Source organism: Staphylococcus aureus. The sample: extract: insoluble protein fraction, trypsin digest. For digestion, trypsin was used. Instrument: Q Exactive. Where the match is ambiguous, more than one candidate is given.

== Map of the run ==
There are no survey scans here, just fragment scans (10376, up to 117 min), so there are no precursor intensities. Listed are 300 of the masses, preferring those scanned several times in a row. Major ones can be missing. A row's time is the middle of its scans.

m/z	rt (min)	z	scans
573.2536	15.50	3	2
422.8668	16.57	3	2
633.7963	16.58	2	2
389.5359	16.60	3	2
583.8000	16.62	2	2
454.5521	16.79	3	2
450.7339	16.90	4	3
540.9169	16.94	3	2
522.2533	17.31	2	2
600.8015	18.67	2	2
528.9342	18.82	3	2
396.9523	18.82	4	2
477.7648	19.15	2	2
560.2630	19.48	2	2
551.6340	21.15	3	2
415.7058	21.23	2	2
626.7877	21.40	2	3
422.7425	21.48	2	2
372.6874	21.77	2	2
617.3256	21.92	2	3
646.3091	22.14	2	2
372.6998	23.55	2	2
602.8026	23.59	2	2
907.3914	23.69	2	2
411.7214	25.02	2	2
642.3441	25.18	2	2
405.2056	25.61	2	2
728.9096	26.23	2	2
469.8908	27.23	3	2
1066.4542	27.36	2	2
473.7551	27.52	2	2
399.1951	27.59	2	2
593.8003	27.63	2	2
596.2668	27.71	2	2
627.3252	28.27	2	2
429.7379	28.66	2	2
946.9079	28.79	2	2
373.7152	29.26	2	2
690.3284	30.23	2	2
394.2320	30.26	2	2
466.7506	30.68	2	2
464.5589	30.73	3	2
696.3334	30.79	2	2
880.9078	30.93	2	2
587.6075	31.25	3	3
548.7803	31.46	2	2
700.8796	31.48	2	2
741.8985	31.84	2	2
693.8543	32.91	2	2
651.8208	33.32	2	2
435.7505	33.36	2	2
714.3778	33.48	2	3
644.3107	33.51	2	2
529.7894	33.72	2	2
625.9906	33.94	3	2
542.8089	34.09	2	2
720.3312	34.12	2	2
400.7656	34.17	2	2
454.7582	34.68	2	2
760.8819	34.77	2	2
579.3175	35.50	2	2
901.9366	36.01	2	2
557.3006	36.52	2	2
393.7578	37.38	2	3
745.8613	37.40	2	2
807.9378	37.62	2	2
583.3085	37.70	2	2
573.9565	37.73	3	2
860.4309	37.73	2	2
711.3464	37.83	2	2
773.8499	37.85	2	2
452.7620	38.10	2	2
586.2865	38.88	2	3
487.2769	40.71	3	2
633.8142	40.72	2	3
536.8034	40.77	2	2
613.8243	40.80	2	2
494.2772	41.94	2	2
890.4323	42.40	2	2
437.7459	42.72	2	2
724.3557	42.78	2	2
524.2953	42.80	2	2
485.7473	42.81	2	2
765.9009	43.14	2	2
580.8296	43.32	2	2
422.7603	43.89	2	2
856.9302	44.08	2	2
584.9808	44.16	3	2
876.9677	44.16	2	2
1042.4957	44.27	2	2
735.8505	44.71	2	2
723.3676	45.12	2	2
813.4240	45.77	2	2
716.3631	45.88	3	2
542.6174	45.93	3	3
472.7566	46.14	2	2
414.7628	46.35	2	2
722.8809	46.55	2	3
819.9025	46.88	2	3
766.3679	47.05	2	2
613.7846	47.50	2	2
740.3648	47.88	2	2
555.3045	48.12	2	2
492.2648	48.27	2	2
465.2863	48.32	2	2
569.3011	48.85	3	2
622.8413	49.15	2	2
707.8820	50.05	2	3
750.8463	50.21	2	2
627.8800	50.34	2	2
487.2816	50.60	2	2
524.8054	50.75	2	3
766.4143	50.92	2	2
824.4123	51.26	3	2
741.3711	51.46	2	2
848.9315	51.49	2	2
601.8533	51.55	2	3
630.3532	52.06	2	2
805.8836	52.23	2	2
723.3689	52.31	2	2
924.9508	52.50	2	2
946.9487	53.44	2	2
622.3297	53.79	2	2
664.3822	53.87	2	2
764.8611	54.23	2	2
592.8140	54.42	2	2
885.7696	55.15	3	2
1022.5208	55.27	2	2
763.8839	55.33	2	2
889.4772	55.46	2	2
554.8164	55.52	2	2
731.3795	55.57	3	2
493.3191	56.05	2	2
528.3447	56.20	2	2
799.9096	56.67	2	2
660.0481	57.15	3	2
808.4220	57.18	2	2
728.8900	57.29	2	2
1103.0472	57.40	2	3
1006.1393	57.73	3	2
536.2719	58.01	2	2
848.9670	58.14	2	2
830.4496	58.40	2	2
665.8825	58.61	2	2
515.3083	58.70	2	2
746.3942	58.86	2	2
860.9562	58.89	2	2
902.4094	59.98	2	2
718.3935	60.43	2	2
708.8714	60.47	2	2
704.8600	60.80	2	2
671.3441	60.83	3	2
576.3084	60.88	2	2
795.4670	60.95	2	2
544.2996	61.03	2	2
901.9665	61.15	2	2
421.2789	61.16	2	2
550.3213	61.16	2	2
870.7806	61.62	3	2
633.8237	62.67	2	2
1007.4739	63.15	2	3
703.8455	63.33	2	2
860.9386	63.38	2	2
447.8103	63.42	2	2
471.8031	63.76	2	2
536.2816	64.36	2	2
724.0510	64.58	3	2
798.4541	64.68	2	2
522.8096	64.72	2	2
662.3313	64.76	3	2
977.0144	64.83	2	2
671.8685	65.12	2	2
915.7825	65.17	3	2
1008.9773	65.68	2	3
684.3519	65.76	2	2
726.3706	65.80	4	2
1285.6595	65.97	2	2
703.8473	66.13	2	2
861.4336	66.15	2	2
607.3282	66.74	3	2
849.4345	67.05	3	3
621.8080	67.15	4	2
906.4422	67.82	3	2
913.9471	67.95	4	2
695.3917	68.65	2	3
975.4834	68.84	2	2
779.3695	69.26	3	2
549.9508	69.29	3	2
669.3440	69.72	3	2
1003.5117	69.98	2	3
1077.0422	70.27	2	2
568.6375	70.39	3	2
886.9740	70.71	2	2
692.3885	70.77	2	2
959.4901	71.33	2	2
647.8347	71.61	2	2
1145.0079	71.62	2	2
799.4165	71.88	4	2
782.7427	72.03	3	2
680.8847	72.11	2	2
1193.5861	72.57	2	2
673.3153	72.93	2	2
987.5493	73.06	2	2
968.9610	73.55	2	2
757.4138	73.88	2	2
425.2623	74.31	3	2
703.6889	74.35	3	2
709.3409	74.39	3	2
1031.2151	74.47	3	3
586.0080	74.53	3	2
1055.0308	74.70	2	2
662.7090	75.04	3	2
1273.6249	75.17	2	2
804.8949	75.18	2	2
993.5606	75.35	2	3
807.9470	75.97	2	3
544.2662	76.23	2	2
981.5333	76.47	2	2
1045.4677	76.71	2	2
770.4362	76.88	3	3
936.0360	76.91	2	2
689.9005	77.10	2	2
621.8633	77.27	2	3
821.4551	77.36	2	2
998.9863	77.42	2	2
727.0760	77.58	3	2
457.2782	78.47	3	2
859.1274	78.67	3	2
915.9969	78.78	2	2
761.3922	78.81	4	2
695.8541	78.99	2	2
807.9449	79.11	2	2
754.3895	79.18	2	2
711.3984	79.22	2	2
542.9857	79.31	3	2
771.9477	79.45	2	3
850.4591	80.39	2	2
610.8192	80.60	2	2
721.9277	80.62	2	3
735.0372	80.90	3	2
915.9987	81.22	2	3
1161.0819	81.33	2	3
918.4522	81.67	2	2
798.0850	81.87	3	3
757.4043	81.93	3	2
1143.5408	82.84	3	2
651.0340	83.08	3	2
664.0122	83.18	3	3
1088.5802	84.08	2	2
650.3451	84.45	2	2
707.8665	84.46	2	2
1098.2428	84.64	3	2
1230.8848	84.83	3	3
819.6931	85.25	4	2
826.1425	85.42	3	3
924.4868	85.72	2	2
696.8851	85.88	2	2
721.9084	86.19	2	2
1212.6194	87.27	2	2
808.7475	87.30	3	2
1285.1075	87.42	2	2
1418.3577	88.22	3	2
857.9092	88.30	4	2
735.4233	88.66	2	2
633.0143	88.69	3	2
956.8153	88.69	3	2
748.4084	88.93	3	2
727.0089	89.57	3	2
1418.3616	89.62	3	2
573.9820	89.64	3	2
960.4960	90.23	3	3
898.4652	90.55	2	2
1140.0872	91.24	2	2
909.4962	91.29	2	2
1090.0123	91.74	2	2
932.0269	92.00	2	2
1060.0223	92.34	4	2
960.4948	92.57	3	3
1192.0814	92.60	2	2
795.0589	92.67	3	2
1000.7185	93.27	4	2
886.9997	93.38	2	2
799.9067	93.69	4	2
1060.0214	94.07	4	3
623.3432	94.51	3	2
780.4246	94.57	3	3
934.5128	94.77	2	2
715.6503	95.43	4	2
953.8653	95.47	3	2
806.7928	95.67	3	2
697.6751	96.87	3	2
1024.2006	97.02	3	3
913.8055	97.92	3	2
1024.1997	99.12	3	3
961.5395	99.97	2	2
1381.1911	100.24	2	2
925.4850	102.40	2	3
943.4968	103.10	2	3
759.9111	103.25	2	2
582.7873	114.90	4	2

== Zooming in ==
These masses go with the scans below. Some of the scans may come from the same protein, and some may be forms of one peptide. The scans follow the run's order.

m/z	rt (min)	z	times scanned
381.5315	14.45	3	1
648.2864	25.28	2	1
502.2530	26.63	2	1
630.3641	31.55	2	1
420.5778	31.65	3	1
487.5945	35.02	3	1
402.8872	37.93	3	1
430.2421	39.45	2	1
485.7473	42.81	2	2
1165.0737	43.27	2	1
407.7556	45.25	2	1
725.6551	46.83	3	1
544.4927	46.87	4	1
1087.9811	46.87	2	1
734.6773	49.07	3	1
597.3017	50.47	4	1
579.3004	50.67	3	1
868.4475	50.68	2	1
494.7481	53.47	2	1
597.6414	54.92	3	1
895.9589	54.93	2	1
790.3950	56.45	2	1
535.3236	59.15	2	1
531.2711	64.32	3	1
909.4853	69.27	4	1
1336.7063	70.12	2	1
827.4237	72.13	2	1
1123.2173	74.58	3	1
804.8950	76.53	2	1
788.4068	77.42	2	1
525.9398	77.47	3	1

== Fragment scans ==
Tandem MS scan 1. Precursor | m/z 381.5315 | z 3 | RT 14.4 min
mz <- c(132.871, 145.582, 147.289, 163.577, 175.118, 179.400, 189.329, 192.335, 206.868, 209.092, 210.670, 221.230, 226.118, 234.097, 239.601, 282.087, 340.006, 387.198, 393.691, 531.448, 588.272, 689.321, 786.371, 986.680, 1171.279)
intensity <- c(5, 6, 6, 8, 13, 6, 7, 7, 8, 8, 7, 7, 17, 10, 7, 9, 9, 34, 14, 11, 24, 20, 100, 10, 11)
Candidate: IDKPTSNPDR
Reliability: confident
Other possibilities: none
Protein: Translation initiation factor IF-2 (infB, P65133)
Fragment annotation: 175.118 is y1 | 387.198 is y3 | 588.272 is y5 | 689.321 is y6 | 786.371 is y7 | 393.691 is y7²⁺

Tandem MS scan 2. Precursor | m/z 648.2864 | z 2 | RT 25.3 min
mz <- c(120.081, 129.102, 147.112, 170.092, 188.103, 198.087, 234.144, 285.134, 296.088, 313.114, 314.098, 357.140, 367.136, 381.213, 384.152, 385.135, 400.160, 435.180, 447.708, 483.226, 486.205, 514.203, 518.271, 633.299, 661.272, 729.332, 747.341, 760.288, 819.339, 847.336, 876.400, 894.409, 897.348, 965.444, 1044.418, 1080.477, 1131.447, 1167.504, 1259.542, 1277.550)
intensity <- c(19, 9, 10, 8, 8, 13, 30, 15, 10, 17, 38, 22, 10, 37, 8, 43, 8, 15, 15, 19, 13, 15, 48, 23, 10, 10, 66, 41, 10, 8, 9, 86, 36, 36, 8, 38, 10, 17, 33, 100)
Candidate: QSDAFNDHFSK
Reliability: confident
Other possibilities: none
Protein: Signal transduction protein TRAP (traP, Q7A2Q4)
Fragment annotation: 147.112 is y1 | 234.144 is y2 | 381.213 is y3 | 518.271 is y4 | 633.299 is y5 | 747.341 is y6 | 894.409 is y7 | 447.708 is y7²⁺ | 965.444 is y8 | 483.226 is y8²⁺ | 1080.477 is y9 | 1167.504 is y10 | 129.102 is y1-H2O | 729.332 is y6-H2O | 876.400 is y7-H2O | 198.087 is b2-H2O | 313.114 is b3-H2O | 314.098 is b3-NH3 | 384.152 is b4-H2O | 385.135 is b4-NH3 | 760.288 is b7-H2O | 897.348 is b8-H2O | 1044.418 is b9-H2O | 1131.447 is b10-H2O | 188.103 is a2 | 285.134 is int. HF | 367.136 is int. NDH | 400.160 is int. DHF | 514.203 is int. FNDH | 120.081 is imm(F)

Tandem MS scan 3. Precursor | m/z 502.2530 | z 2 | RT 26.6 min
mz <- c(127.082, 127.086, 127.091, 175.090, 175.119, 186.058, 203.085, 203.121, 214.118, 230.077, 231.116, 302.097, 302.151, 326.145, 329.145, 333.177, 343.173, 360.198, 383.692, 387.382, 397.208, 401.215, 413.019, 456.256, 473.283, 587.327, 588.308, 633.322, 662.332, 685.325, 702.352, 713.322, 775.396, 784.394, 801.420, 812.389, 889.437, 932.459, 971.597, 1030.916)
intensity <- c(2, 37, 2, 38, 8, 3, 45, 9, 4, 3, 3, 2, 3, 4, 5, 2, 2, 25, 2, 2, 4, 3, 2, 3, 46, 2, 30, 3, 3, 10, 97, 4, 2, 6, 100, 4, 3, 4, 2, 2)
Candidate: AMVNDLGQR
Reliability: confident
Other possibilities: none
Protein: Translation initiation factor IF-2 (infB, P65133)
Fragment annotation: 175.119 is y1 | 360.198 is y3 | 473.283 is y4 | 588.308 is y5 | 702.352 is y6 | 801.420 is y7 | 401.215 is y7²⁺ | 932.459 is y8 | 203.085 is b2 | 302.151 is b3 | 343.173 is y3-NH3 | 456.256 is y4-NH3 | 685.325 is y6-NH3 | 784.394 is y7-NH3 | 175.090 is a2 | 203.121 is int. MV-CO | 214.118 is int. VN | 230.077 is int. ND | 231.116 is int. MV | 329.145 is int. VND

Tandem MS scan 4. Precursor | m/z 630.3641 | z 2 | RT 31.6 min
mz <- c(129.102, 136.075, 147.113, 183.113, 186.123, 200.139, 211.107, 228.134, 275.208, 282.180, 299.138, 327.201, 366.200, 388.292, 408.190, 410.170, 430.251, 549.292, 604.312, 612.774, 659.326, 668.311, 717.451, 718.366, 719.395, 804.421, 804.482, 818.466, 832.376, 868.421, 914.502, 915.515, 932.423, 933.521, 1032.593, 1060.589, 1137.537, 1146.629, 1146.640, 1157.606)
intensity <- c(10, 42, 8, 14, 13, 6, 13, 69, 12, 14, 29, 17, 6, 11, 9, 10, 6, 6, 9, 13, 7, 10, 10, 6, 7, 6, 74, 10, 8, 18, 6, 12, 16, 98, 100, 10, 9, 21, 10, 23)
Candidate: LNVESSEIIKK
Reliability: confident
Other possibilities: none
Protein: Translation initiation factor IF-2 (infB, P65133)
Fragment annotation: 147.113 is y1 | 275.208 is y2 | 388.292 is y3 | 717.451 is y6 | 804.482 is y7 | 933.521 is y8 | 1032.593 is y9 | 1146.640 is y10 | 228.134 is b2 | 327.201 is b3 | 129.102 is y1-H2O | 915.515 is y8-H2O | 211.107 is b2-NH3 | 200.139 is a2

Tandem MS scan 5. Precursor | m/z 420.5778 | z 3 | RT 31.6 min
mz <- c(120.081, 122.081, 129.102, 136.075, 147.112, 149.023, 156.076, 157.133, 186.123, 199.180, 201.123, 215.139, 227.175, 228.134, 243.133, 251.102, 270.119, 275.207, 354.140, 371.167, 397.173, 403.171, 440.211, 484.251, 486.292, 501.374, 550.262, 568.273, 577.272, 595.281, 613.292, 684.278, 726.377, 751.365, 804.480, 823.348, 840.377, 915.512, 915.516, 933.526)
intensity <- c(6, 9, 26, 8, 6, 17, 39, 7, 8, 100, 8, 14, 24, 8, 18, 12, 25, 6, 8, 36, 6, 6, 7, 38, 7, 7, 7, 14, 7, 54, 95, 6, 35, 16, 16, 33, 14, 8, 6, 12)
The same neutral mass as scan 4, in a different charge state and at about the same time. The peaks in common include scan 4's b2, y1, y2, y7 and y8.
Candidate: LNVESSEIIKK
Reliability: confident
Other possibilities: none
Protein: Translation initiation factor IF-2 (infB, P65133)
Fragment annotation: 147.112 is y1 | 275.207 is y2 | 501.374 is y4 | 804.480 is y7 | 933.526 is y8 | 228.134 is b2 | 129.102 is y1-H2O | 915.516 is y8-H2O

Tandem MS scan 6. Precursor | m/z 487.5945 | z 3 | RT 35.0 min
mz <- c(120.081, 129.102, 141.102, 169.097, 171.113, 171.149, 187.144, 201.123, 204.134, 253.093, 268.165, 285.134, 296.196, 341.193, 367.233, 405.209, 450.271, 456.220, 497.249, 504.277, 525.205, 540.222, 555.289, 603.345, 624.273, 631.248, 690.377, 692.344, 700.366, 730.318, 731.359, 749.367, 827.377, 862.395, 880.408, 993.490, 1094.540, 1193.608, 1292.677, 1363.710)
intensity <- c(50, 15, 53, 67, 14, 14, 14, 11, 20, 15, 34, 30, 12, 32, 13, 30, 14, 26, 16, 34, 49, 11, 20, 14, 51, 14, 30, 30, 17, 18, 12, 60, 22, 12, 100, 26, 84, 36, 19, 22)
Candidate: PAVVTIMGHVDHGK
Reliability: confident
Other possibilities: none
Protein: Translation initiation factor IF-2 (infB, P65133)
Fragment annotation: 204.134 is y2 | 341.193 is y3 | 456.220 is y4 | 555.289 is y5 | 692.344 is y6 | 749.367 is y7 | 880.408 is y8 | 993.490 is y9 | 497.249 is y9²⁺ | 1094.540 is y10 | 1193.608 is y11 | 1292.677 is y12 | 1363.710 is y13 | 169.097 is b2 | 268.165 is b3 | 367.233 is b4 | 129.102 is y1-H2O | 731.359 is y7-H2O | 862.395 is y8-H2O | 450.271 is b5-H2O | 141.102 is a2 | 171.113 is int. AV | 201.123 is int. VT | 253.093 is int. DH

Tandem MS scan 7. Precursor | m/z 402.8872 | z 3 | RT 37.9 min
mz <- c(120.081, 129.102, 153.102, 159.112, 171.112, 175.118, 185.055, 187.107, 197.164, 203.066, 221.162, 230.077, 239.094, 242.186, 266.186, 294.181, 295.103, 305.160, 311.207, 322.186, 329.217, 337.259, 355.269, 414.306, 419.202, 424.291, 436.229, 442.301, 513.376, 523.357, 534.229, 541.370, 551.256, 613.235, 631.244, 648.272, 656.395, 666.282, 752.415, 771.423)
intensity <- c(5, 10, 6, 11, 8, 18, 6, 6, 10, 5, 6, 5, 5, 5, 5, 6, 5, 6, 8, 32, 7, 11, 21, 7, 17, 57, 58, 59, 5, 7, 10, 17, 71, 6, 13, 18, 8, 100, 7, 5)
Candidate: KLISVDDNFR
Reliability: confident
Other possibilities: none
Protein: Signal transduction protein TRAP (traP, Q7A2Q4)
Fragment annotation: 175.118 is y1 | 322.186 is y2 | 436.229 is y3 | 551.256 is y4 | 666.282 is y5 | 242.186 is b2 | 355.269 is b3 | 442.301 is b4 | 541.370 is b5 | 656.395 is b6 | 771.423 is b7 | 305.160 is y2-NH3 | 419.202 is y3-NH3 | 534.229 is y4-NH3 | 648.272 is y5-H2O | 337.259 is b3-H2O | 424.291 is b4-H2O | 523.357 is b5-H2O | 414.306 is a4 | 513.376 is a5 | 159.112 is int. SV-CO | 187.107 is int. SV | 230.077 is int. DN | 120.081 is imm(F)

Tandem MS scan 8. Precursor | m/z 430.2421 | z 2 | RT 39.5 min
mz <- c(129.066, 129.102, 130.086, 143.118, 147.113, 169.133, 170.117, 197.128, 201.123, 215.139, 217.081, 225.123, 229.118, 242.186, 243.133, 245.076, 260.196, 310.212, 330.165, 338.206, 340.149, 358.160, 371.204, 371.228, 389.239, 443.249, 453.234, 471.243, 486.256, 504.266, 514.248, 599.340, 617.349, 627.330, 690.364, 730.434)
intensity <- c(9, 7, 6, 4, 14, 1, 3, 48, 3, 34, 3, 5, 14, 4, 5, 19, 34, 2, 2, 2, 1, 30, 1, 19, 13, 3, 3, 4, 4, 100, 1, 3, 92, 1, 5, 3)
Candidate: EIIDELK
Reliability: confident
Other possibilities: none
Protein: Translation initiation factor IF-2 (infB, P65133)
Fragment annotation: 147.113 is y1 | 260.196 is y2 | 389.239 is y3 | 504.266 is y4 | 617.349 is y5 | 730.434 is y6 | 243.133 is b2 | 471.243 is b4 | 129.102 is y1-H2O | 130.086 is y1-NH3 | 242.186 is y2-H2O | 371.228 is y3-H2O | 486.256 is y4-H2O | 599.340 is y5-H2O | 225.123 is b2-H2O | 338.206 is b3-H2O | 453.234 is b4-H2O | 215.139 is a2 | 443.249 is a4 | 201.123 is int. ID-CO | 217.081 is int. DE-CO | 229.118 is int. ID | 245.076 is int. DE | 340.149 is int. IDE-H2O | 358.160 is int. IDE

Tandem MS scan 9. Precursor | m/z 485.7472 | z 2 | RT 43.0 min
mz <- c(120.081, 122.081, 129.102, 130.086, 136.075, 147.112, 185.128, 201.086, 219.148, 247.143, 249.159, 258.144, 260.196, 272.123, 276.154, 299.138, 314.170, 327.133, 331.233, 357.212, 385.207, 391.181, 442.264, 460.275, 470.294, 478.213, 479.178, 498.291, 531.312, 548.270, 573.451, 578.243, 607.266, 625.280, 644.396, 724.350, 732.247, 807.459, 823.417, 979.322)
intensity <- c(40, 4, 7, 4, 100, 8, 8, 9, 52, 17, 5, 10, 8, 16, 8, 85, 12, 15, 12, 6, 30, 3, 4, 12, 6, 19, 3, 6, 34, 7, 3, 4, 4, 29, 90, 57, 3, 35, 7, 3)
Candidate: FVVFSDEK
Reliability: confident
Other possibilities: none
Protein: Translation initiation factor IF-2 (infB, P65133)
Fragment annotation: 147.112 is y1 | 276.154 is y2 | 391.181 is y3 | 478.213 is y4 | 625.280 is y5 | 724.350 is y6 | 823.417 is y7 | 247.143 is b2 | 129.102 is y1-H2O | 130.086 is y1-NH3 | 258.144 is y2-H2O | 607.266 is y5-H2O | 219.148 is a2 | 479.178 is int. FSDE | 120.081 is imm(F)

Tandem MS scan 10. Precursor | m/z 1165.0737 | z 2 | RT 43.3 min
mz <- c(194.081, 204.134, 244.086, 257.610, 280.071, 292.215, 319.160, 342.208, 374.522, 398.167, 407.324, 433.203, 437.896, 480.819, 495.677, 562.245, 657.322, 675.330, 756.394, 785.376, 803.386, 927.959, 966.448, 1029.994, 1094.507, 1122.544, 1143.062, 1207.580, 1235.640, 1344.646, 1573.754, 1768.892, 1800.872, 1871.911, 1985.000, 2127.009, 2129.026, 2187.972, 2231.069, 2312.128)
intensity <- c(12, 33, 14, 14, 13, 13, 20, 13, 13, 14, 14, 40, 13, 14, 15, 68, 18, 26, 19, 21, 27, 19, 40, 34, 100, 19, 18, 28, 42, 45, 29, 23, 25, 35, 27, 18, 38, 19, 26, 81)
Candidate: VTAGEAGGITQHIGAYQIENDGK
Reliability: confident
Other possibilities: none
Protein: Translation initiation factor IF-2 (infB, P65133)
Fragment annotation: 204.134 is y2 | 319.160 is y3 | 433.203 is y4 | 562.245 is y5 | 675.330 is y6 | 803.386 is y7 | 966.448 is y8 | 1094.507 is y10 | 1207.580 is y11 | 1344.646 is y12 | 1573.754 is y14 | 1800.872 is y17 | 1871.911 is y18 | 2129.026 is y21 | 756.394 is b9 | 1122.544 is b12 | 1235.640 is b13 | 657.322 is y6-H2O | 785.376 is y7-H2O | 927.959 is y18-NH3²⁺

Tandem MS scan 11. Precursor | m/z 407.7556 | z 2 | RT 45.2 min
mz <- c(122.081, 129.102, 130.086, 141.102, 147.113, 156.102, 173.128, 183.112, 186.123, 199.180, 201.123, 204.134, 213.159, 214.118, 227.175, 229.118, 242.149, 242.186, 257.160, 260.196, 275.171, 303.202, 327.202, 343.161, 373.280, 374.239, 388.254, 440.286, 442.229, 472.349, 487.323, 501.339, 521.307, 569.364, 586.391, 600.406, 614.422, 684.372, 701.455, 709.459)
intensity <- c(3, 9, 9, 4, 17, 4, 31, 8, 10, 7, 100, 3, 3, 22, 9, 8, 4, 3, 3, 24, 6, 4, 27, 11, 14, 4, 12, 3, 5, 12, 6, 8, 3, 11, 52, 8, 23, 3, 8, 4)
Candidate: DLNVIIK
Reliability: confident
Other possibilities: none
Protein: Translation initiation factor IF-2 (infB, P65133)
Fragment annotation: 147.113 is y1 | 260.196 is y2 | 373.280 is y3 | 472.349 is y4 | 586.391 is y5 | 229.118 is b2 | 343.161 is b3 | 442.229 is b4 | 129.102 is y1-H2O | 130.086 is y1-NH3 | 242.186 is y2-H2O | 569.364 is y5-NH3 | 201.123 is a2 | 186.123 is int. NV-CO | 199.180 is int. II-CO | 213.159 is int. VI | 214.118 is int. NV | 227.175 is int. II | 327.202 is int. LNV | 440.286 is int. LNVI

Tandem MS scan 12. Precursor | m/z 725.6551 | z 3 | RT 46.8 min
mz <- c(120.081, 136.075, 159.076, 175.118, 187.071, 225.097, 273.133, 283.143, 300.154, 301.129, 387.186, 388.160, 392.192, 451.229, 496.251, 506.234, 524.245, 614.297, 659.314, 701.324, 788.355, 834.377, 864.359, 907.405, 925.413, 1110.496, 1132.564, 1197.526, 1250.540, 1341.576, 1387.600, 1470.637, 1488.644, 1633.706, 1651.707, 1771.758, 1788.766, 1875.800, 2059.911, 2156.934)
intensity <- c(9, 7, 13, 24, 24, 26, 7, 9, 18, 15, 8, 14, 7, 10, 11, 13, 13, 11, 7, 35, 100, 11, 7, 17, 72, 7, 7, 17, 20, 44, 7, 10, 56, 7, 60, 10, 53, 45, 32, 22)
Candidate: DALSHYFGSSGQHSSYFER
Reliability: confident
Other possibilities: none
Protein: Signal transduction protein TRAP (traP, Q7A2Q4)
Fragment annotation: 175.118 is y1 | 451.229 is y3 | 614.297 is y4 | 701.324 is y5 | 788.355 is y6 | 925.413 is y7 | 1110.496 is y9 | 1197.526 is y10 | 1341.576 is y12 | 1488.644 is y13 | 1651.707 is y14 | 1788.766 is y15 | 1875.800 is y16 | 2059.911 is y18 | 187.071 is b2 | 300.154 is b3 | 387.186 is b4 | 524.245 is b5 | 834.377 is b7 | 1250.540 is b12 | 1387.600 is b13 | 907.405 is y7-H2O | 1470.637 is y13-H2O | 1633.706 is y14-H2O | 506.234 is b5-H2O | 159.076 is a2 | 496.251 is a5 | 225.097 is int. SH | 273.133 is int. HY-CO | 301.129 is int. HY | 388.160 is int. SHY | 120.081 is imm(F) | 136.075 is imm(Y)

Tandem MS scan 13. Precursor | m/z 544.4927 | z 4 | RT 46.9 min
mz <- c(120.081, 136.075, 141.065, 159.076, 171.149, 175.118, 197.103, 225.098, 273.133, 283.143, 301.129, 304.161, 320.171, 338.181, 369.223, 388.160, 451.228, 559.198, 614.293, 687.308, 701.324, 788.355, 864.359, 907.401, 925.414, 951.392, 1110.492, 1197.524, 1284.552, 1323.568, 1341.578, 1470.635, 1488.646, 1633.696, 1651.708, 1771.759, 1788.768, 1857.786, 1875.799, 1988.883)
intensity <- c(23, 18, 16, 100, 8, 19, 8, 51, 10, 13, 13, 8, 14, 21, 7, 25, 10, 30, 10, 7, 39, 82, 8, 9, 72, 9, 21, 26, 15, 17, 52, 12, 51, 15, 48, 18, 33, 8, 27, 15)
Same neutral mass as scan 12, in a different charge state and at about the same time. The peaks in common include scan 12's y7, y9, y10, y12, y13, y14, y15 and y16.
Candidate: DALSHYFGSSGQHSSYFER
Reliability: confident
Other possibilities: none
Protein: Signal transduction protein TRAP (traP, Q7A2Q4)
Fragment annotation: 175.118 is y1 | 304.161 is y2 | 451.228 is y3 | 614.293 is y4 | 701.324 is y5 | 788.355 is y6 | 925.414 is y7 | 1110.492 is y9 | 1197.524 is y10 | 1284.552 is y11 | 1341.578 is y12 | 1488.646 is y13 | 1651.708 is y14 | 1788.768 is y15 | 1875.799 is y16 | 1988.883 is y17 | 687.308 is b6 | 907.401 is y7-H2O | 1323.568 is y12-H2O | 1470.635 is y13-H2O | 1633.696 is y14-H2O | 1857.786 is y16-H2O | 159.076 is a2 | 197.103 is int. SH-CO | 225.098 is int. SH | 273.133 is int. HY-CO | 301.129 is int. HY | 320.171 is int. LSH-H2O | 338.181 is int. LSH | 388.160 is int. SHY | 120.081 is imm(F) | 136.075 is imm(Y)

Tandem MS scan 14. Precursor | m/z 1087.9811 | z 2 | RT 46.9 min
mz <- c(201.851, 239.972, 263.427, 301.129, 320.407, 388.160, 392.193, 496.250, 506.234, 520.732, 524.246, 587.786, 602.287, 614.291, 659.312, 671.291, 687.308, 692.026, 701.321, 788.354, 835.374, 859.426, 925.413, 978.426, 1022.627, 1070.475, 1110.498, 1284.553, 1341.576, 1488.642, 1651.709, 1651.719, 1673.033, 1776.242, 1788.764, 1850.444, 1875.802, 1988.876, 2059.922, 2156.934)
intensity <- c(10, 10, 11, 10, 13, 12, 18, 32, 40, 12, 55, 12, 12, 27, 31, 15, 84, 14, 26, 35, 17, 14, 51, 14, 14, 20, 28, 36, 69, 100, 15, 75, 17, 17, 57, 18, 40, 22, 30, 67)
Same neutral mass as scan 12, at another charge and at about the same time. The peaks in common include scan 12's y7, y9, y12, y13, y14, y15, y16 and y18.
Candidate: DALSHYFGSSGQHSSYFER
Reliability: confident
Other possibilities: none
Protein: Signal transduction protein TRAP (traP, Q7A2Q4)
Fragment annotation: 614.291 is y4 | 701.321 is y5 | 788.354 is y6 | 925.413 is y7 | 1110.498 is y9 | 1284.553 is y11 | 1341.576 is y12 | 671.291 is y12²⁺ | 1488.642 is y13 | 1651.709 is y14 | 1788.764 is y15 | 1875.802 is y16 | 1988.876 is y17 | 2059.922 is y18 | 524.246 is b5 | 687.308 is b6 | 978.426 is b9 | 506.234 is b5-H2O | 496.250 is a5 | 659.312 is a6 | 301.129 is int. HY | 388.160 is int. SHY

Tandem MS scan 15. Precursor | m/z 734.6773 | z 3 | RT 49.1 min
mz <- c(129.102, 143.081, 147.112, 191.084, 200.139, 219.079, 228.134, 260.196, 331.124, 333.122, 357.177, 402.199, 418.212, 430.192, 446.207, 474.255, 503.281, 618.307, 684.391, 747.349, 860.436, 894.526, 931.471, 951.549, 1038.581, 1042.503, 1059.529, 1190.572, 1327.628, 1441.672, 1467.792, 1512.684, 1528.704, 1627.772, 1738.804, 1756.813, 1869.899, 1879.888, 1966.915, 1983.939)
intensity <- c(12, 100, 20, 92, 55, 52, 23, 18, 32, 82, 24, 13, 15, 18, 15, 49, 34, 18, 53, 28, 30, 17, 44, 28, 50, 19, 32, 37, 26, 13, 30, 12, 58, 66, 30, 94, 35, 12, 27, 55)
Candidate: SMNIEVSNHMQALEDDQIK
Reliability: confident
Other possibilities: none
Protein: Translation initiation factor IF-2 (infB, P65133)
Fragment annotation: 147.112 is y1 | 260.196 is y2 | 503.281 is y4 | 618.307 is y5 | 747.349 is y6 | 860.436 is y7 | 931.471 is y8 | 1059.529 is y9 | 1190.572 is y10 | 1327.628 is y11 | 1441.672 is y12 | 1528.704 is y13 | 1627.772 is y14 | 1756.813 is y15 | 1869.899 is y16 | 1983.939 is y17 | 219.079 is b2 | 333.122 is b3 | 446.207 is b4 | 129.102 is y1-H2O | 1042.503 is y9-NH3 | 1738.804 is y15-H2O | 1966.915 is y17-NH3 | 191.084 is a2 | 418.212 is a4 | 200.139 is int. NI-CO | 228.134 is int. NI | 357.177 is int. NIE
Looks chimeric with: SGADVSGPIPLPTEK/2 at m/z 734.39, with 331.124 is b4 | 430.192 is b5 | 474.255 is y4 | 684.391 is y6 | 894.526 is y8 | 951.549 is y9 | 1038.581 is y10

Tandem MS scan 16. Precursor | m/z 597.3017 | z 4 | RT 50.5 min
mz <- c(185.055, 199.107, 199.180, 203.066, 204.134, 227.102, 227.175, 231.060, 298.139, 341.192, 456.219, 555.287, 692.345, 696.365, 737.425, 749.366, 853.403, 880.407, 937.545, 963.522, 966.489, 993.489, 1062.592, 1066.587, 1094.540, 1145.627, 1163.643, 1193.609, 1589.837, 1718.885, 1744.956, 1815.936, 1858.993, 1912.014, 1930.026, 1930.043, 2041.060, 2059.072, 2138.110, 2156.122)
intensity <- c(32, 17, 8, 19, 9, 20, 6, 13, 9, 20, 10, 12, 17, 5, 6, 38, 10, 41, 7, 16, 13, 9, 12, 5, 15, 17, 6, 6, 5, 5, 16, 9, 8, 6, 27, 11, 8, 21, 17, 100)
Against scan 6, this peptide measures about 925.42 Da heavier. Shared peaks include that scan's y4, y5, y6, y7, y8, y9, y10 and y11.
Candidate: DDPEAIERPAVVTIMGHVDHGK
Reliability: confident
Other possibilities: none
Protein: Translation initiation factor IF-2 (infB, P65133)
Fragment annotation: 204.134 is y2 | 341.192 is y3 | 456.219 is y4 | 555.287 is y5 | 692.345 is y6 | 749.366 is y7 | 880.407 is y8 | 993.489 is y9 | 1094.540 is y10 | 1193.609 is y11 | 1858.993 is y17 | 1930.026 is y18 | 2059.072 is y19 | 2156.122 is y20 | 231.060 is b2 | 1912.014 is y18-H2O | 2041.060 is y19-H2O | 2138.110 is y20-H2O | 203.066 is a2 | 199.107 is int. PE-CO | 227.102 is int. PE | 298.139 is int. PEA | 696.365 is int. PEAIER

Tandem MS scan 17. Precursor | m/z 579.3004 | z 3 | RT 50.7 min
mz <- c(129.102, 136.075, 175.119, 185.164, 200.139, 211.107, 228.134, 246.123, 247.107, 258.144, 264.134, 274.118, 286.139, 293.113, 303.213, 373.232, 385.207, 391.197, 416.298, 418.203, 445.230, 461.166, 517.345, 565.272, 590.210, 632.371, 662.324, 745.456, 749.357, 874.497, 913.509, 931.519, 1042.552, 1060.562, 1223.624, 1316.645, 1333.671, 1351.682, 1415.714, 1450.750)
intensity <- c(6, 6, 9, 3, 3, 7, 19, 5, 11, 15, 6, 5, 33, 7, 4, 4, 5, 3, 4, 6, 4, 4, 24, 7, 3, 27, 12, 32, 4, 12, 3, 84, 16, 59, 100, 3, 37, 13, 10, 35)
Candidate: DGIVQYEGELDTLKR
Reliability: confident
Other possibilities: none
Protein: Translation initiation factor IF-2 (infB, P65133)
Fragment annotation: 175.119 is y1 | 303.213 is y2 | 416.298 is y3 | 517.345 is y4 | 632.371 is y5 | 745.456 is y6 | 373.232 is y6²⁺ | 874.497 is y7 | 931.519 is y8 | 1060.562 is y9 | 1223.624 is y10 | 1351.682 is y11 | 1450.750 is y12 | 286.139 is b3 | 385.207 is b4 | 200.139 is y3-NH3²⁺ | 913.509 is y8-H2O | 1042.552 is y9-H2O | 1333.671 is y11-H2O | 258.144 is a3 | 228.134 is int. VQ | 293.113 is int. YE | 391.197 is int. VQY | 136.075 is imm(Y)

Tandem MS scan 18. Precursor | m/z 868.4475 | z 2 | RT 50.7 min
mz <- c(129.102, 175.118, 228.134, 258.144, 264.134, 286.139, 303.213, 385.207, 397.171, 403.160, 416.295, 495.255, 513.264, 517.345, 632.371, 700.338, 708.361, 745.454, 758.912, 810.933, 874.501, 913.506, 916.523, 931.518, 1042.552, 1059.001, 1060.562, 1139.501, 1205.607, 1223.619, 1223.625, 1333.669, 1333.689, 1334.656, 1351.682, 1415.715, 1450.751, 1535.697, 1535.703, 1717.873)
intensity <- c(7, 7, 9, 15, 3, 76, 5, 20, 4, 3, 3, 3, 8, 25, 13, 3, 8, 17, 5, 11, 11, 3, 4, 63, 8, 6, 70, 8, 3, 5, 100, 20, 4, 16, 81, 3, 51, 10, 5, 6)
Same neutral mass as scan 17, in a different charge state and at about the same time. Recurring here: scan 17's y5, y6, y7, y8, y9, y10, y11 and y12.
Candidate: DGIVQYEGELDTLKR
Reliability: confident
Other possibilities: none
Protein: Translation initiation factor IF-2 (infB, P65133)
Fragment annotation: 175.118 is y1 | 303.213 is y2 | 416.295 is y3 | 517.345 is y4 | 632.371 is y5 | 745.454 is y6 | 874.501 is y7 | 931.518 is y8 | 1060.562 is y9 | 1223.625 is y10 | 1351.682 is y11 | 1450.751 is y12 | 810.933 is y14²⁺ | 286.139 is b3 | 385.207 is b4 | 513.264 is b5 | 913.506 is y8-H2O | 1042.552 is y9-H2O | 1205.607 is y10-H2O | 1333.669 is y11-H2O | 1334.656 is y11-NH3 | 495.255 is b5-H2O | 258.144 is a3 | 228.134 is int. VQ

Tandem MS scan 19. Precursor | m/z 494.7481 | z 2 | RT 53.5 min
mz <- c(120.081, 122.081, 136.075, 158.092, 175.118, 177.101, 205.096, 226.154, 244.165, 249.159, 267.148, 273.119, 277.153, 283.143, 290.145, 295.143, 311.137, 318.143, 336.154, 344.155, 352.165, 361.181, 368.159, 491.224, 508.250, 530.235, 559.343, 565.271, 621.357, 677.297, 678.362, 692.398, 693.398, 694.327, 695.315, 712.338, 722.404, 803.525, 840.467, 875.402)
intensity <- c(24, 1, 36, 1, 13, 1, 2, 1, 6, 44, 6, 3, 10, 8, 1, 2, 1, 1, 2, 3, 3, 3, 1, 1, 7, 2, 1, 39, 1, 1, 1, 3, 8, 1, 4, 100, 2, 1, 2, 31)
Candidate: IYFGFADR
Reliability: confident
Other possibilities: none
Protein: Signal transduction protein TRAP (traP, Q7A2Q4)
Fragment annotation: 175.118 is y1 | 290.145 is y2 | 361.181 is y3 | 508.250 is y4 | 565.271 is y5 | 712.338 is y6 | 875.402 is y7 | 277.153 is b2 | 158.092 is y1-NH3 | 273.119 is y2-NH3 | 344.155 is y3-NH3 | 491.224 is y4-NH3 | 694.327 is y6-H2O | 695.315 is y6-NH3 | 249.159 is a2 | 177.101 is int. FG-CO | 205.096 is int. FG | 283.143 is int. YF-CO | 311.137 is int. YF | 352.165 is int. FGF | 368.159 is int. YFG | 120.081 is imm(F) | 136.075 is imm(Y)

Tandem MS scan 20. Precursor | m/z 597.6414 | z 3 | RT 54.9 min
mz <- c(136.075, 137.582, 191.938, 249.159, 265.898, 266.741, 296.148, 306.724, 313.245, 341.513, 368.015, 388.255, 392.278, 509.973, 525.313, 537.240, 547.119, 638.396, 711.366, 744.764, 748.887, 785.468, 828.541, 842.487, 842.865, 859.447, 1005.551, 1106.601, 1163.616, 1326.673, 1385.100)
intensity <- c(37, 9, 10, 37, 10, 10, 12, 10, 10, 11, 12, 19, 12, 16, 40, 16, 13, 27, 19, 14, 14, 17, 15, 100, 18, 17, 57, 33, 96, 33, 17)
Candidate: LYTSYGTYGFLHQIK
Reliability: confident
Other possibilities: none
Protein: Signal transduction protein TRAP (traP, Q7A2Q4)
Fragment annotation: 388.255 is y3 | 525.313 is y4 | 638.396 is y5 | 785.468 is y6 | 842.487 is y7 | 1005.551 is y8 | 1106.601 is y9 | 1163.616 is y10 | 1326.673 is y11 | 748.887 is y13-H2O²⁺ | 249.159 is a2 | 136.075 is imm(Y)

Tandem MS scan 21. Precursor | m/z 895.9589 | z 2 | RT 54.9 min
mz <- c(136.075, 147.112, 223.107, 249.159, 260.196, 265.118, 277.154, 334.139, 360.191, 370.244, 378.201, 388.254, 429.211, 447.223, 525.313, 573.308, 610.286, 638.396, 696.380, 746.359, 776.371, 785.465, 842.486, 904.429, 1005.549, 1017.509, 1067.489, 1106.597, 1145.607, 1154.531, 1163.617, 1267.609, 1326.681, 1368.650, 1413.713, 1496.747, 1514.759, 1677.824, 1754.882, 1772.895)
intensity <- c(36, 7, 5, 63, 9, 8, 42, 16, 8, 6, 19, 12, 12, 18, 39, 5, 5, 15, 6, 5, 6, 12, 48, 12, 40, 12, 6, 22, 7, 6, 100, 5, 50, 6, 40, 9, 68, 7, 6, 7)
The same neutral mass as scan 20, at another charge and at about the same time. Shared peaks include scan 20's y4, y5, y6, y7, y8, y9, y10 and y11.
Candidate: LYTSYGTYGFLHQIK
Reliability: confident
Other possibilities: none
Protein: Signal transduction protein TRAP (traP, Q7A2Q4)
Fragment annotation: 147.112 is y1 | 260.196 is y2 | 388.254 is y3 | 525.313 is y4 | 638.396 is y5 | 785.465 is y6 | 842.486 is y7 | 1005.549 is y8 | 1106.597 is y9 | 1163.617 is y10 | 1326.681 is y11 | 1413.713 is y12 | 1514.759 is y13 | 1677.824 is y14 | 277.154 is b2 | 378.201 is b3 | 370.244 is y3-H2O | 1145.607 is y10-H2O | 573.308 is y10-H2O²⁺ | 1496.747 is y13-H2O | 360.191 is b3-H2O | 447.223 is b4-H2O | 610.286 is b5-H2O | 249.159 is a2 | 265.118 is int. YT | 136.075 is imm(Y)

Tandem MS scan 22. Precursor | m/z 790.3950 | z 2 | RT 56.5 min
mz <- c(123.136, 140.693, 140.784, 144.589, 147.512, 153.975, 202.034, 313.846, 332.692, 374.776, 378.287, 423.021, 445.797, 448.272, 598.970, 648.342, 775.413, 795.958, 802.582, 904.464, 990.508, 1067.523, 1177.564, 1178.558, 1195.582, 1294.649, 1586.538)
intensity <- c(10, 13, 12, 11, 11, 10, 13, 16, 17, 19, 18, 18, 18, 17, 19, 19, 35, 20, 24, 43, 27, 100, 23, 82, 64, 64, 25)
Against scan 17, the neutral mass is about 156.10 Da lighter. Shifted by that mass: that scan's y8 to 775.413 (y7 here), y9 to 904.464 (y8 here), y10 to 1067.523 (y9 here), y11 to 1195.582 (y10 here), y12 to 1294.649 (y11 here).
Candidate: DGIVQYEGELDTLK
Reliability: probable
Other possibilities: none
Protein: Translation initiation factor IF-2 (infB, P65133)
Fragment annotation: 775.413 is y7 | 904.464 is y8 | 1067.523 is y9 | 1195.582 is y10 | 1294.649 is y11 | 1177.564 is y10-H2O | 1178.558 is y10-NH3

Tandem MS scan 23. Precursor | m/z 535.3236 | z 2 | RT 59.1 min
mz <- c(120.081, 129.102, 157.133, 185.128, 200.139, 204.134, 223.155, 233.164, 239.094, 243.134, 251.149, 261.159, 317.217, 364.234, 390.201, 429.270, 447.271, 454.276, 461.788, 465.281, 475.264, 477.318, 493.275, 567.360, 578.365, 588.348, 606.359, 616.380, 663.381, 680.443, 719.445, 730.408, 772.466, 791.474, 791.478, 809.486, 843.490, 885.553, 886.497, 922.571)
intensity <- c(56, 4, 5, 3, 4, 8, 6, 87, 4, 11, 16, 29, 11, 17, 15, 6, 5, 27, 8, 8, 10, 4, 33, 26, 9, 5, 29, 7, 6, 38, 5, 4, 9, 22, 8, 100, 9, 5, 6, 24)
Candidate: FLEILHIGK
Reliability: confident
Other possibilities: none
Protein: Undecaprenyl-diphosphatase (uppP, Q9KIN5)
Fragment annotation: 204.134 is y2 | 317.217 is y3 | 454.276 is y4 | 567.360 is y5 | 680.443 is y6 | 809.486 is y7 | 922.571 is y8 | 461.788 is y8²⁺ | 261.159 is b2 | 390.201 is b3 | 129.102 is y1-H2O | 791.478 is y7-H2O | 233.164 is a2 | 223.155 is int. LH-CO | 243.134 is int. LE | 251.149 is int. LH | 364.234 is int. ILH | 477.318 is int. ILHI | 493.275 is int. EILH | 120.081 is imm(F)

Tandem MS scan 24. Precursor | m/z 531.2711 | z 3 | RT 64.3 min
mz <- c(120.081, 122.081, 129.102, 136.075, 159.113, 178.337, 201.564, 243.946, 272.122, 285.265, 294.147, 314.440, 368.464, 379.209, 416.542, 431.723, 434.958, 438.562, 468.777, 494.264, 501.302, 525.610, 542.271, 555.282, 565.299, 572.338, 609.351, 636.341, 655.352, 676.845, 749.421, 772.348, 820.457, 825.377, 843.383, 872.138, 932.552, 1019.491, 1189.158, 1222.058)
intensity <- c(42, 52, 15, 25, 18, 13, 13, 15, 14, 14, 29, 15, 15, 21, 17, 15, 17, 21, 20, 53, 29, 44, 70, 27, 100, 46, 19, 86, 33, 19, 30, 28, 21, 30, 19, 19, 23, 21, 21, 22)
Candidate: GDVQGSVEALAASLM[+15.9949]K
Reliability: probable
Other possibilities: none
Protein: Translation initiation factor IF-2 (infB, P65133)
Fragment annotation: 294.147 is y2 | 494.264 is y4 | 565.299 is y5 | 636.341 is y6 | 749.421 is y7 | 820.457 is y8 | 272.122 is b3 | 772.348 is b8 | 843.383 is b9 | 129.102 is y1-H2O | 501.302 is y5-CH4SO | 572.338 is y6-CH4SO | 825.377 is b9-H2O

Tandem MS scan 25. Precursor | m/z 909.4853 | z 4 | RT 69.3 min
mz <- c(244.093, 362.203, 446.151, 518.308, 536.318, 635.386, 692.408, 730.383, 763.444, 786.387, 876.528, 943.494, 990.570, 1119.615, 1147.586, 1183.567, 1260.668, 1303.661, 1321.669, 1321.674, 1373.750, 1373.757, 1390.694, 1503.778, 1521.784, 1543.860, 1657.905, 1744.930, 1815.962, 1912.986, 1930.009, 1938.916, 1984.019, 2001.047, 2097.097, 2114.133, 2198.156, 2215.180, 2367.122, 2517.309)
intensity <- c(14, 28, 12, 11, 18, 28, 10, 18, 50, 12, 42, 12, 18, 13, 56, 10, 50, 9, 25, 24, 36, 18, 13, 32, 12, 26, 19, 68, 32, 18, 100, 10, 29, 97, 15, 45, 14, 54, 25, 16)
Candidate: IIHTAVGAINESDVTLANASNGIIIGFNVRPDSGAK
Reliability: confident
Other possibilities: none
Protein: Translation initiation factor IF-2 (infB, P65133)
Fragment annotation: 362.203 is y4 | 730.383 is y7 | 943.494 is y9 | 1147.586 is y11 | 1260.668 is y12 | 1373.750 is y13 | 1543.860 is y15 | 1657.905 is y16 | 1744.930 is y17 | 1815.962 is y18 | 1930.009 is y19 | 2001.047 is y20 | 2114.133 is y21 | 2215.180 is y22 | 536.318 is b5 | 635.386 is b6 | 692.408 is b7 | 763.444 is b8 | 876.528 is b9 | 990.570 is b10 | 1119.615 is b11 | 1321.674 is b13 | 1521.784 is b15 | 1912.986 is y19-NH3 | 1984.019 is y20-NH3 | 2097.097 is y21-NH3 | 2198.156 is y22-NH3 | 518.308 is b5-H2O | 1303.661 is b13-H2O | 1503.778 is b15-H2O | 244.093 is int. NE | 446.151 is int. NESD

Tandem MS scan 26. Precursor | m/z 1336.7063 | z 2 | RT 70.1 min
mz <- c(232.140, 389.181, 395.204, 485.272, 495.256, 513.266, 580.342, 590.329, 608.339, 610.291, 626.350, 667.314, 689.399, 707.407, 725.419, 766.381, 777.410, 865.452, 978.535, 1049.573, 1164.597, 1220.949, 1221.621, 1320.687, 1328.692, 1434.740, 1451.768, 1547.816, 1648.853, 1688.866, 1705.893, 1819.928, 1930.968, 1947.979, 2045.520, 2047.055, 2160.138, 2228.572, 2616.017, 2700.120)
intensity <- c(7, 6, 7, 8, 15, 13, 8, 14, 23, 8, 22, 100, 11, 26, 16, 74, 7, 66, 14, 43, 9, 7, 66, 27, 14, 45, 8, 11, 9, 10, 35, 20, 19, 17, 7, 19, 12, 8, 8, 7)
Candidate: GPSASLLVQNGTLNVGDAIVVGNTYGR
Reliability: confident
Other possibilities: none
Protein: Translation initiation factor IF-2 (infB, P65133)
Fragment annotation: 232.140 is y2 | 395.204 is y3 | 610.291 is y5 | 667.314 is y6 | 766.381 is y7 | 865.452 is y8 | 978.535 is y9 | 1049.573 is y10 | 1164.597 is y11 | 1221.621 is y12 | 1320.687 is y13 | 1434.740 is y14 | 1547.816 is y15 | 1648.853 is y16 | 1705.893 is y17 | 1819.928 is y18 | 1947.979 is y19 | 2047.055 is y20 | 2160.138 is y21 | 513.266 is b6 | 626.350 is b7 | 725.419 is b8 | 1688.866 is y17-NH3 | 1930.968 is y19-NH3 | 495.256 is b6-H2O | 608.339 is b7-H2O | 707.407 is b8-H2O | 485.272 is a6

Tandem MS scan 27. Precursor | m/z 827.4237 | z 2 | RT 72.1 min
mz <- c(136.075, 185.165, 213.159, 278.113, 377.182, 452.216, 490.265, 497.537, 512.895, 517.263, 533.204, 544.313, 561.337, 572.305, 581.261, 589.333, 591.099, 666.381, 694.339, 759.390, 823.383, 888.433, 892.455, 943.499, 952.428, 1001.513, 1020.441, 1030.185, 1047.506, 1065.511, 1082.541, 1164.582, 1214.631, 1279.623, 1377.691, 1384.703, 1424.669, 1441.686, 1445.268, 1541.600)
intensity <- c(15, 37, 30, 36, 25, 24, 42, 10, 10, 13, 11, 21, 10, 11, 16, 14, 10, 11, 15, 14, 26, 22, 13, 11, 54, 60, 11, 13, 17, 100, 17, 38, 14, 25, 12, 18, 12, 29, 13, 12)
Candidate: VIYNVIEEIESAM[+15.9949]K
Reliability: confident
Other possibilities: none
Protein: Translation initiation factor IF-2 (infB, P65133)
Fragment annotation: 452.216 is y4 | 581.261 is y5 | 694.339 is y6 | 823.383 is y7 | 952.428 is y8 | 1065.511 is y9 | 1164.582 is y10 | 1441.686 is y12 | 213.159 is b2 | 490.265 is b4 | 589.333 is b5 | 517.263 is y5-CH4SO | 759.390 is y7-CH4SO | 888.433 is y8-CH4SO | 1001.513 is y9-CH4SO | 1047.506 is y9-H2O | 1214.631 is y11-CH4SO | 1377.691 is y12-CH4SO | 1424.669 is y12-NH3 | 572.305 is b5-NH3 | 185.165 is a2 | 561.337 is a5 | 278.113 is int. YN | 377.182 is int. YNV | 136.075 is imm(Y)

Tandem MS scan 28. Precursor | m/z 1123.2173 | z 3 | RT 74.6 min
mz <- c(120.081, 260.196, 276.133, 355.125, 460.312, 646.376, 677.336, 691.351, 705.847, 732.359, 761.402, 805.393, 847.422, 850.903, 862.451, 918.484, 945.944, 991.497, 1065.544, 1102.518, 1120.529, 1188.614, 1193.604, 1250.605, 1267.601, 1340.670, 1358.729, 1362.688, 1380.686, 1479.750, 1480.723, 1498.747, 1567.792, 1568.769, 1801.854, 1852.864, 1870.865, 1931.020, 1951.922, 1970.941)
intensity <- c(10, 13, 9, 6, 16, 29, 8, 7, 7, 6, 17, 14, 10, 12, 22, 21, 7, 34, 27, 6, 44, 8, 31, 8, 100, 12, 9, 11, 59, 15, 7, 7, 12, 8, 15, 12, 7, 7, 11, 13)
Candidate: INNPTHQLFQFSASDTSVIFEETDGETVLK
Reliability: confident
Other possibilities: none
Protein: Signal transduction protein TRAP (traP, Q7A2Q4)
Fragment annotation: 260.196 is y2 | 460.312 is y4 | 646.376 is y6 | 761.402 is y7 | 862.451 is y8 | 991.497 is y9 | 1120.529 is y10 | 1267.601 is y11 | 1380.686 is y12 | 1479.750 is y13 | 677.336 is b6 | 805.393 is b7 | 918.484 is b8 | 1065.544 is b9 | 1193.604 is b10 | 1340.670 is b11 | 1498.747 is b13 | 850.903 is b15²⁺ | 1801.854 is b16 | 1102.518 is y10-H2O | 1852.864 is y17-NH3 | 705.847 is b12-NH3²⁺ | 1480.723 is b13-H2O | 1870.865 is b17-H2O | 276.133 is int. FQ | 120.081 is imm(F)
Looks chimeric with: DSIPYALQGIDILGQAQTGTGK/2 at m/z 1123.59, with 847.422 is y9 | 1188.614 is y12 | 1358.729 is y14 | 1931.020 is y19

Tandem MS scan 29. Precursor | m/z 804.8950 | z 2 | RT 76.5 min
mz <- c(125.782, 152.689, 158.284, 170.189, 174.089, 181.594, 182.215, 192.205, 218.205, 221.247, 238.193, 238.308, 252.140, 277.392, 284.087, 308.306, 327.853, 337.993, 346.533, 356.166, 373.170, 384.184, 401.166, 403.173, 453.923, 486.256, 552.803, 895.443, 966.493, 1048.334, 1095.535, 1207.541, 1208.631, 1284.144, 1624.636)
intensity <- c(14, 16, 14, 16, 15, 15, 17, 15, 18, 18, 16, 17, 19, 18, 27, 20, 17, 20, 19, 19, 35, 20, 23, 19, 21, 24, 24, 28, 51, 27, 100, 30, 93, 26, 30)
Candidate: EGDVIEAFEMVEIK
Reliability: probable
Other possibilities: none
Protein: Translation initiation factor IF-2 (infB, P65133)
Fragment annotation: 966.493 is y8 | 1095.535 is y9 | 401.166 is b4 | 284.087 is b3-H2O | 373.170 is a4

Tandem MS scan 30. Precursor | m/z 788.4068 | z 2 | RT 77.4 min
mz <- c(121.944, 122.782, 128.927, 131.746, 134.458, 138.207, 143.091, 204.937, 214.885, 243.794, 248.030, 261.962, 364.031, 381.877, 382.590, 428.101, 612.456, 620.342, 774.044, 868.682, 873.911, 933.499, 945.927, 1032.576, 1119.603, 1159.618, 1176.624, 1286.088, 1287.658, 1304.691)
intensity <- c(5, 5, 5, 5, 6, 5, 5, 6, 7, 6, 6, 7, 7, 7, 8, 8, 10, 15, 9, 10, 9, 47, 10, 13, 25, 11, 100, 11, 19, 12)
Candidate: GDVQGSVEALAASLMK
Reliability: probable
Other possibilities: none
Protein: Translation initiation factor IF-2 (infB, P65133)
Fragment annotation: 620.342 is y6 | 933.499 is y9 | 1032.576 is y10 | 1119.603 is y11 | 1176.624 is y12 | 1304.691 is y13 | 1287.658 is y13-NH3

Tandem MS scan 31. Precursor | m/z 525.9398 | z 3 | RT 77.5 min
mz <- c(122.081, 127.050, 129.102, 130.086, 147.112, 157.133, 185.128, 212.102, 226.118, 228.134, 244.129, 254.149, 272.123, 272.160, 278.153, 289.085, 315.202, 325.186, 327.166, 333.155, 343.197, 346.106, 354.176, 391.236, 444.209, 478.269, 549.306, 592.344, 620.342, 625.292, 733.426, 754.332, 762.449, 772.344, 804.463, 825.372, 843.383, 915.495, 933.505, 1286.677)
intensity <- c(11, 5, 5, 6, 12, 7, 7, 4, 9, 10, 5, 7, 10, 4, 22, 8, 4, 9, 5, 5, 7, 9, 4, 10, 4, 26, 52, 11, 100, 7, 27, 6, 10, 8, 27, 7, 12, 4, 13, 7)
Relative to scan 24, this peptide measures about 15.99 Da lighter. The peaks in common include scan 24's b3, b8 and b9. Shifted by that mass: that scan's y2 to 278.153, y4 to 478.269, y5 to 549.306, y6 to 620.342, y7 to 733.426.
Candidate: GDVQGSVEALAASLMK
Reliability: confident
Other possibilities: none
Protein: Translation initiation factor IF-2 (infB, P65133)
Fragment annotation: 147.112 is y1 | 278.153 is y2 | 391.236 is y3 | 478.269 is y4 | 549.306 is y5 | 620.342 is y6 | 733.426 is y7 | 804.463 is y8 | 933.505 is y9 | 272.123 is b3 | 772.344 is b8 | 843.383 is b9 | 129.102 is y1-H2O | 130.086 is y1-NH3 | 915.495 is y9-H2O | 1286.677 is y13-H2O | 625.292 is b7-H2O | 754.332 is b8-H2O | 825.372 is b9-H2O | 244.129 is a3 | 157.133 is int. AL-CO | 185.128 is int. AL | 228.134 is int. VQ | 254.149 is int. ASL-H2O | 272.160 is int. ASL | 343.197 is int. LAAS

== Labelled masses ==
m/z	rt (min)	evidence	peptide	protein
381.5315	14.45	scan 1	IDKPTSNPDR	infB
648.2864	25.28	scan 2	QSDAFNDHFSK	traP
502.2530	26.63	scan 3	AMVNDLGQR	infB
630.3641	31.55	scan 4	LNVESSEIIKK	infB
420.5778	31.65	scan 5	LNVESSEIIKK	infB
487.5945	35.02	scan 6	PAVVTIMGHVDHGK	infB
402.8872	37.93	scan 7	KLISVDDNFR	traP
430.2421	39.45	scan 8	EIIDELK	infB
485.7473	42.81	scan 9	FVVFSDEK	infB
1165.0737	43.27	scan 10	VTAGEAGGITQHIGAYQIENDGK	infB
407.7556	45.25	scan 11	DLNVIIK	infB
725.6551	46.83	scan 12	DALSHYFGSSGQHSSYFER	traP
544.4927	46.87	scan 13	DALSHYFGSSGQHSSYFER	traP
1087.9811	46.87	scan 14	DALSHYFGSSGQHSSYFER	traP
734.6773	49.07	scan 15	SMNIEVSNHMQALEDDQIK	infB
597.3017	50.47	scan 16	DDPEAIERPAVVTIMGHVDHGK	infB
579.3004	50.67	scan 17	DGIVQYEGELDTLKR	infB
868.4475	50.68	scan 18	DGIVQYEGELDTLKR	infB
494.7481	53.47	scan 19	IYFGFADR	traP
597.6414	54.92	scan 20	LYTSYGTYGFLHQIK	traP
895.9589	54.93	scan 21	LYTSYGTYGFLHQIK	traP
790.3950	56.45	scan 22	DGIVQYEGELDTLK	infB
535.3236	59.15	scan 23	FLEILHIGK	uppP
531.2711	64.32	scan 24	GDVQGSVEALAASLM[+15.9949]K	infB
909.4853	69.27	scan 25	IIHTAVGAINESDVTLANASNGIIIGFNVRPDSGAK	infB
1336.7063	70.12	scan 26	GPSASLLVQNGTLNVGDAIVVGNTYGR	infB
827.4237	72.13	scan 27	VIYNVIEEIESAM[+15.9949]K	infB
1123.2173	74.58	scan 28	INNPTHQLFQFSASDTSVIFEETDGETVLK	traP
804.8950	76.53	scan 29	EGDVIEAFEMVEIK	infB
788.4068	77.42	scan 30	GDVQGSVEALAASLMK	infB
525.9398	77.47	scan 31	GDVQGSVEALAASLMK	infB

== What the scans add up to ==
- Scans 1, 3, 4, 5, 6, 8, 9, 10, 11, 15, 16, 17, 18, 22, 24, 25, 26, 27, 29, 30 and 31: 17 peptides of Translation initiation factor IF-2 (infB, P65133). These scans cover residues 19-44, 141-151, 201-222, 234-256, 318-327, 397-423, 426-434, 459-466, 506-528, 538-573, 588-601, 651-665 and 691-704 of its 705 residues.
- Scans 2, 7, 12, 13, 14, 19, 20, 21 and 28: 6 peptides of Signal transduction protein TRAP (traP, Q7A2Q4). These scans cover residues 4-48, 86-95, 116-123 and 131-160 of its 167 residues.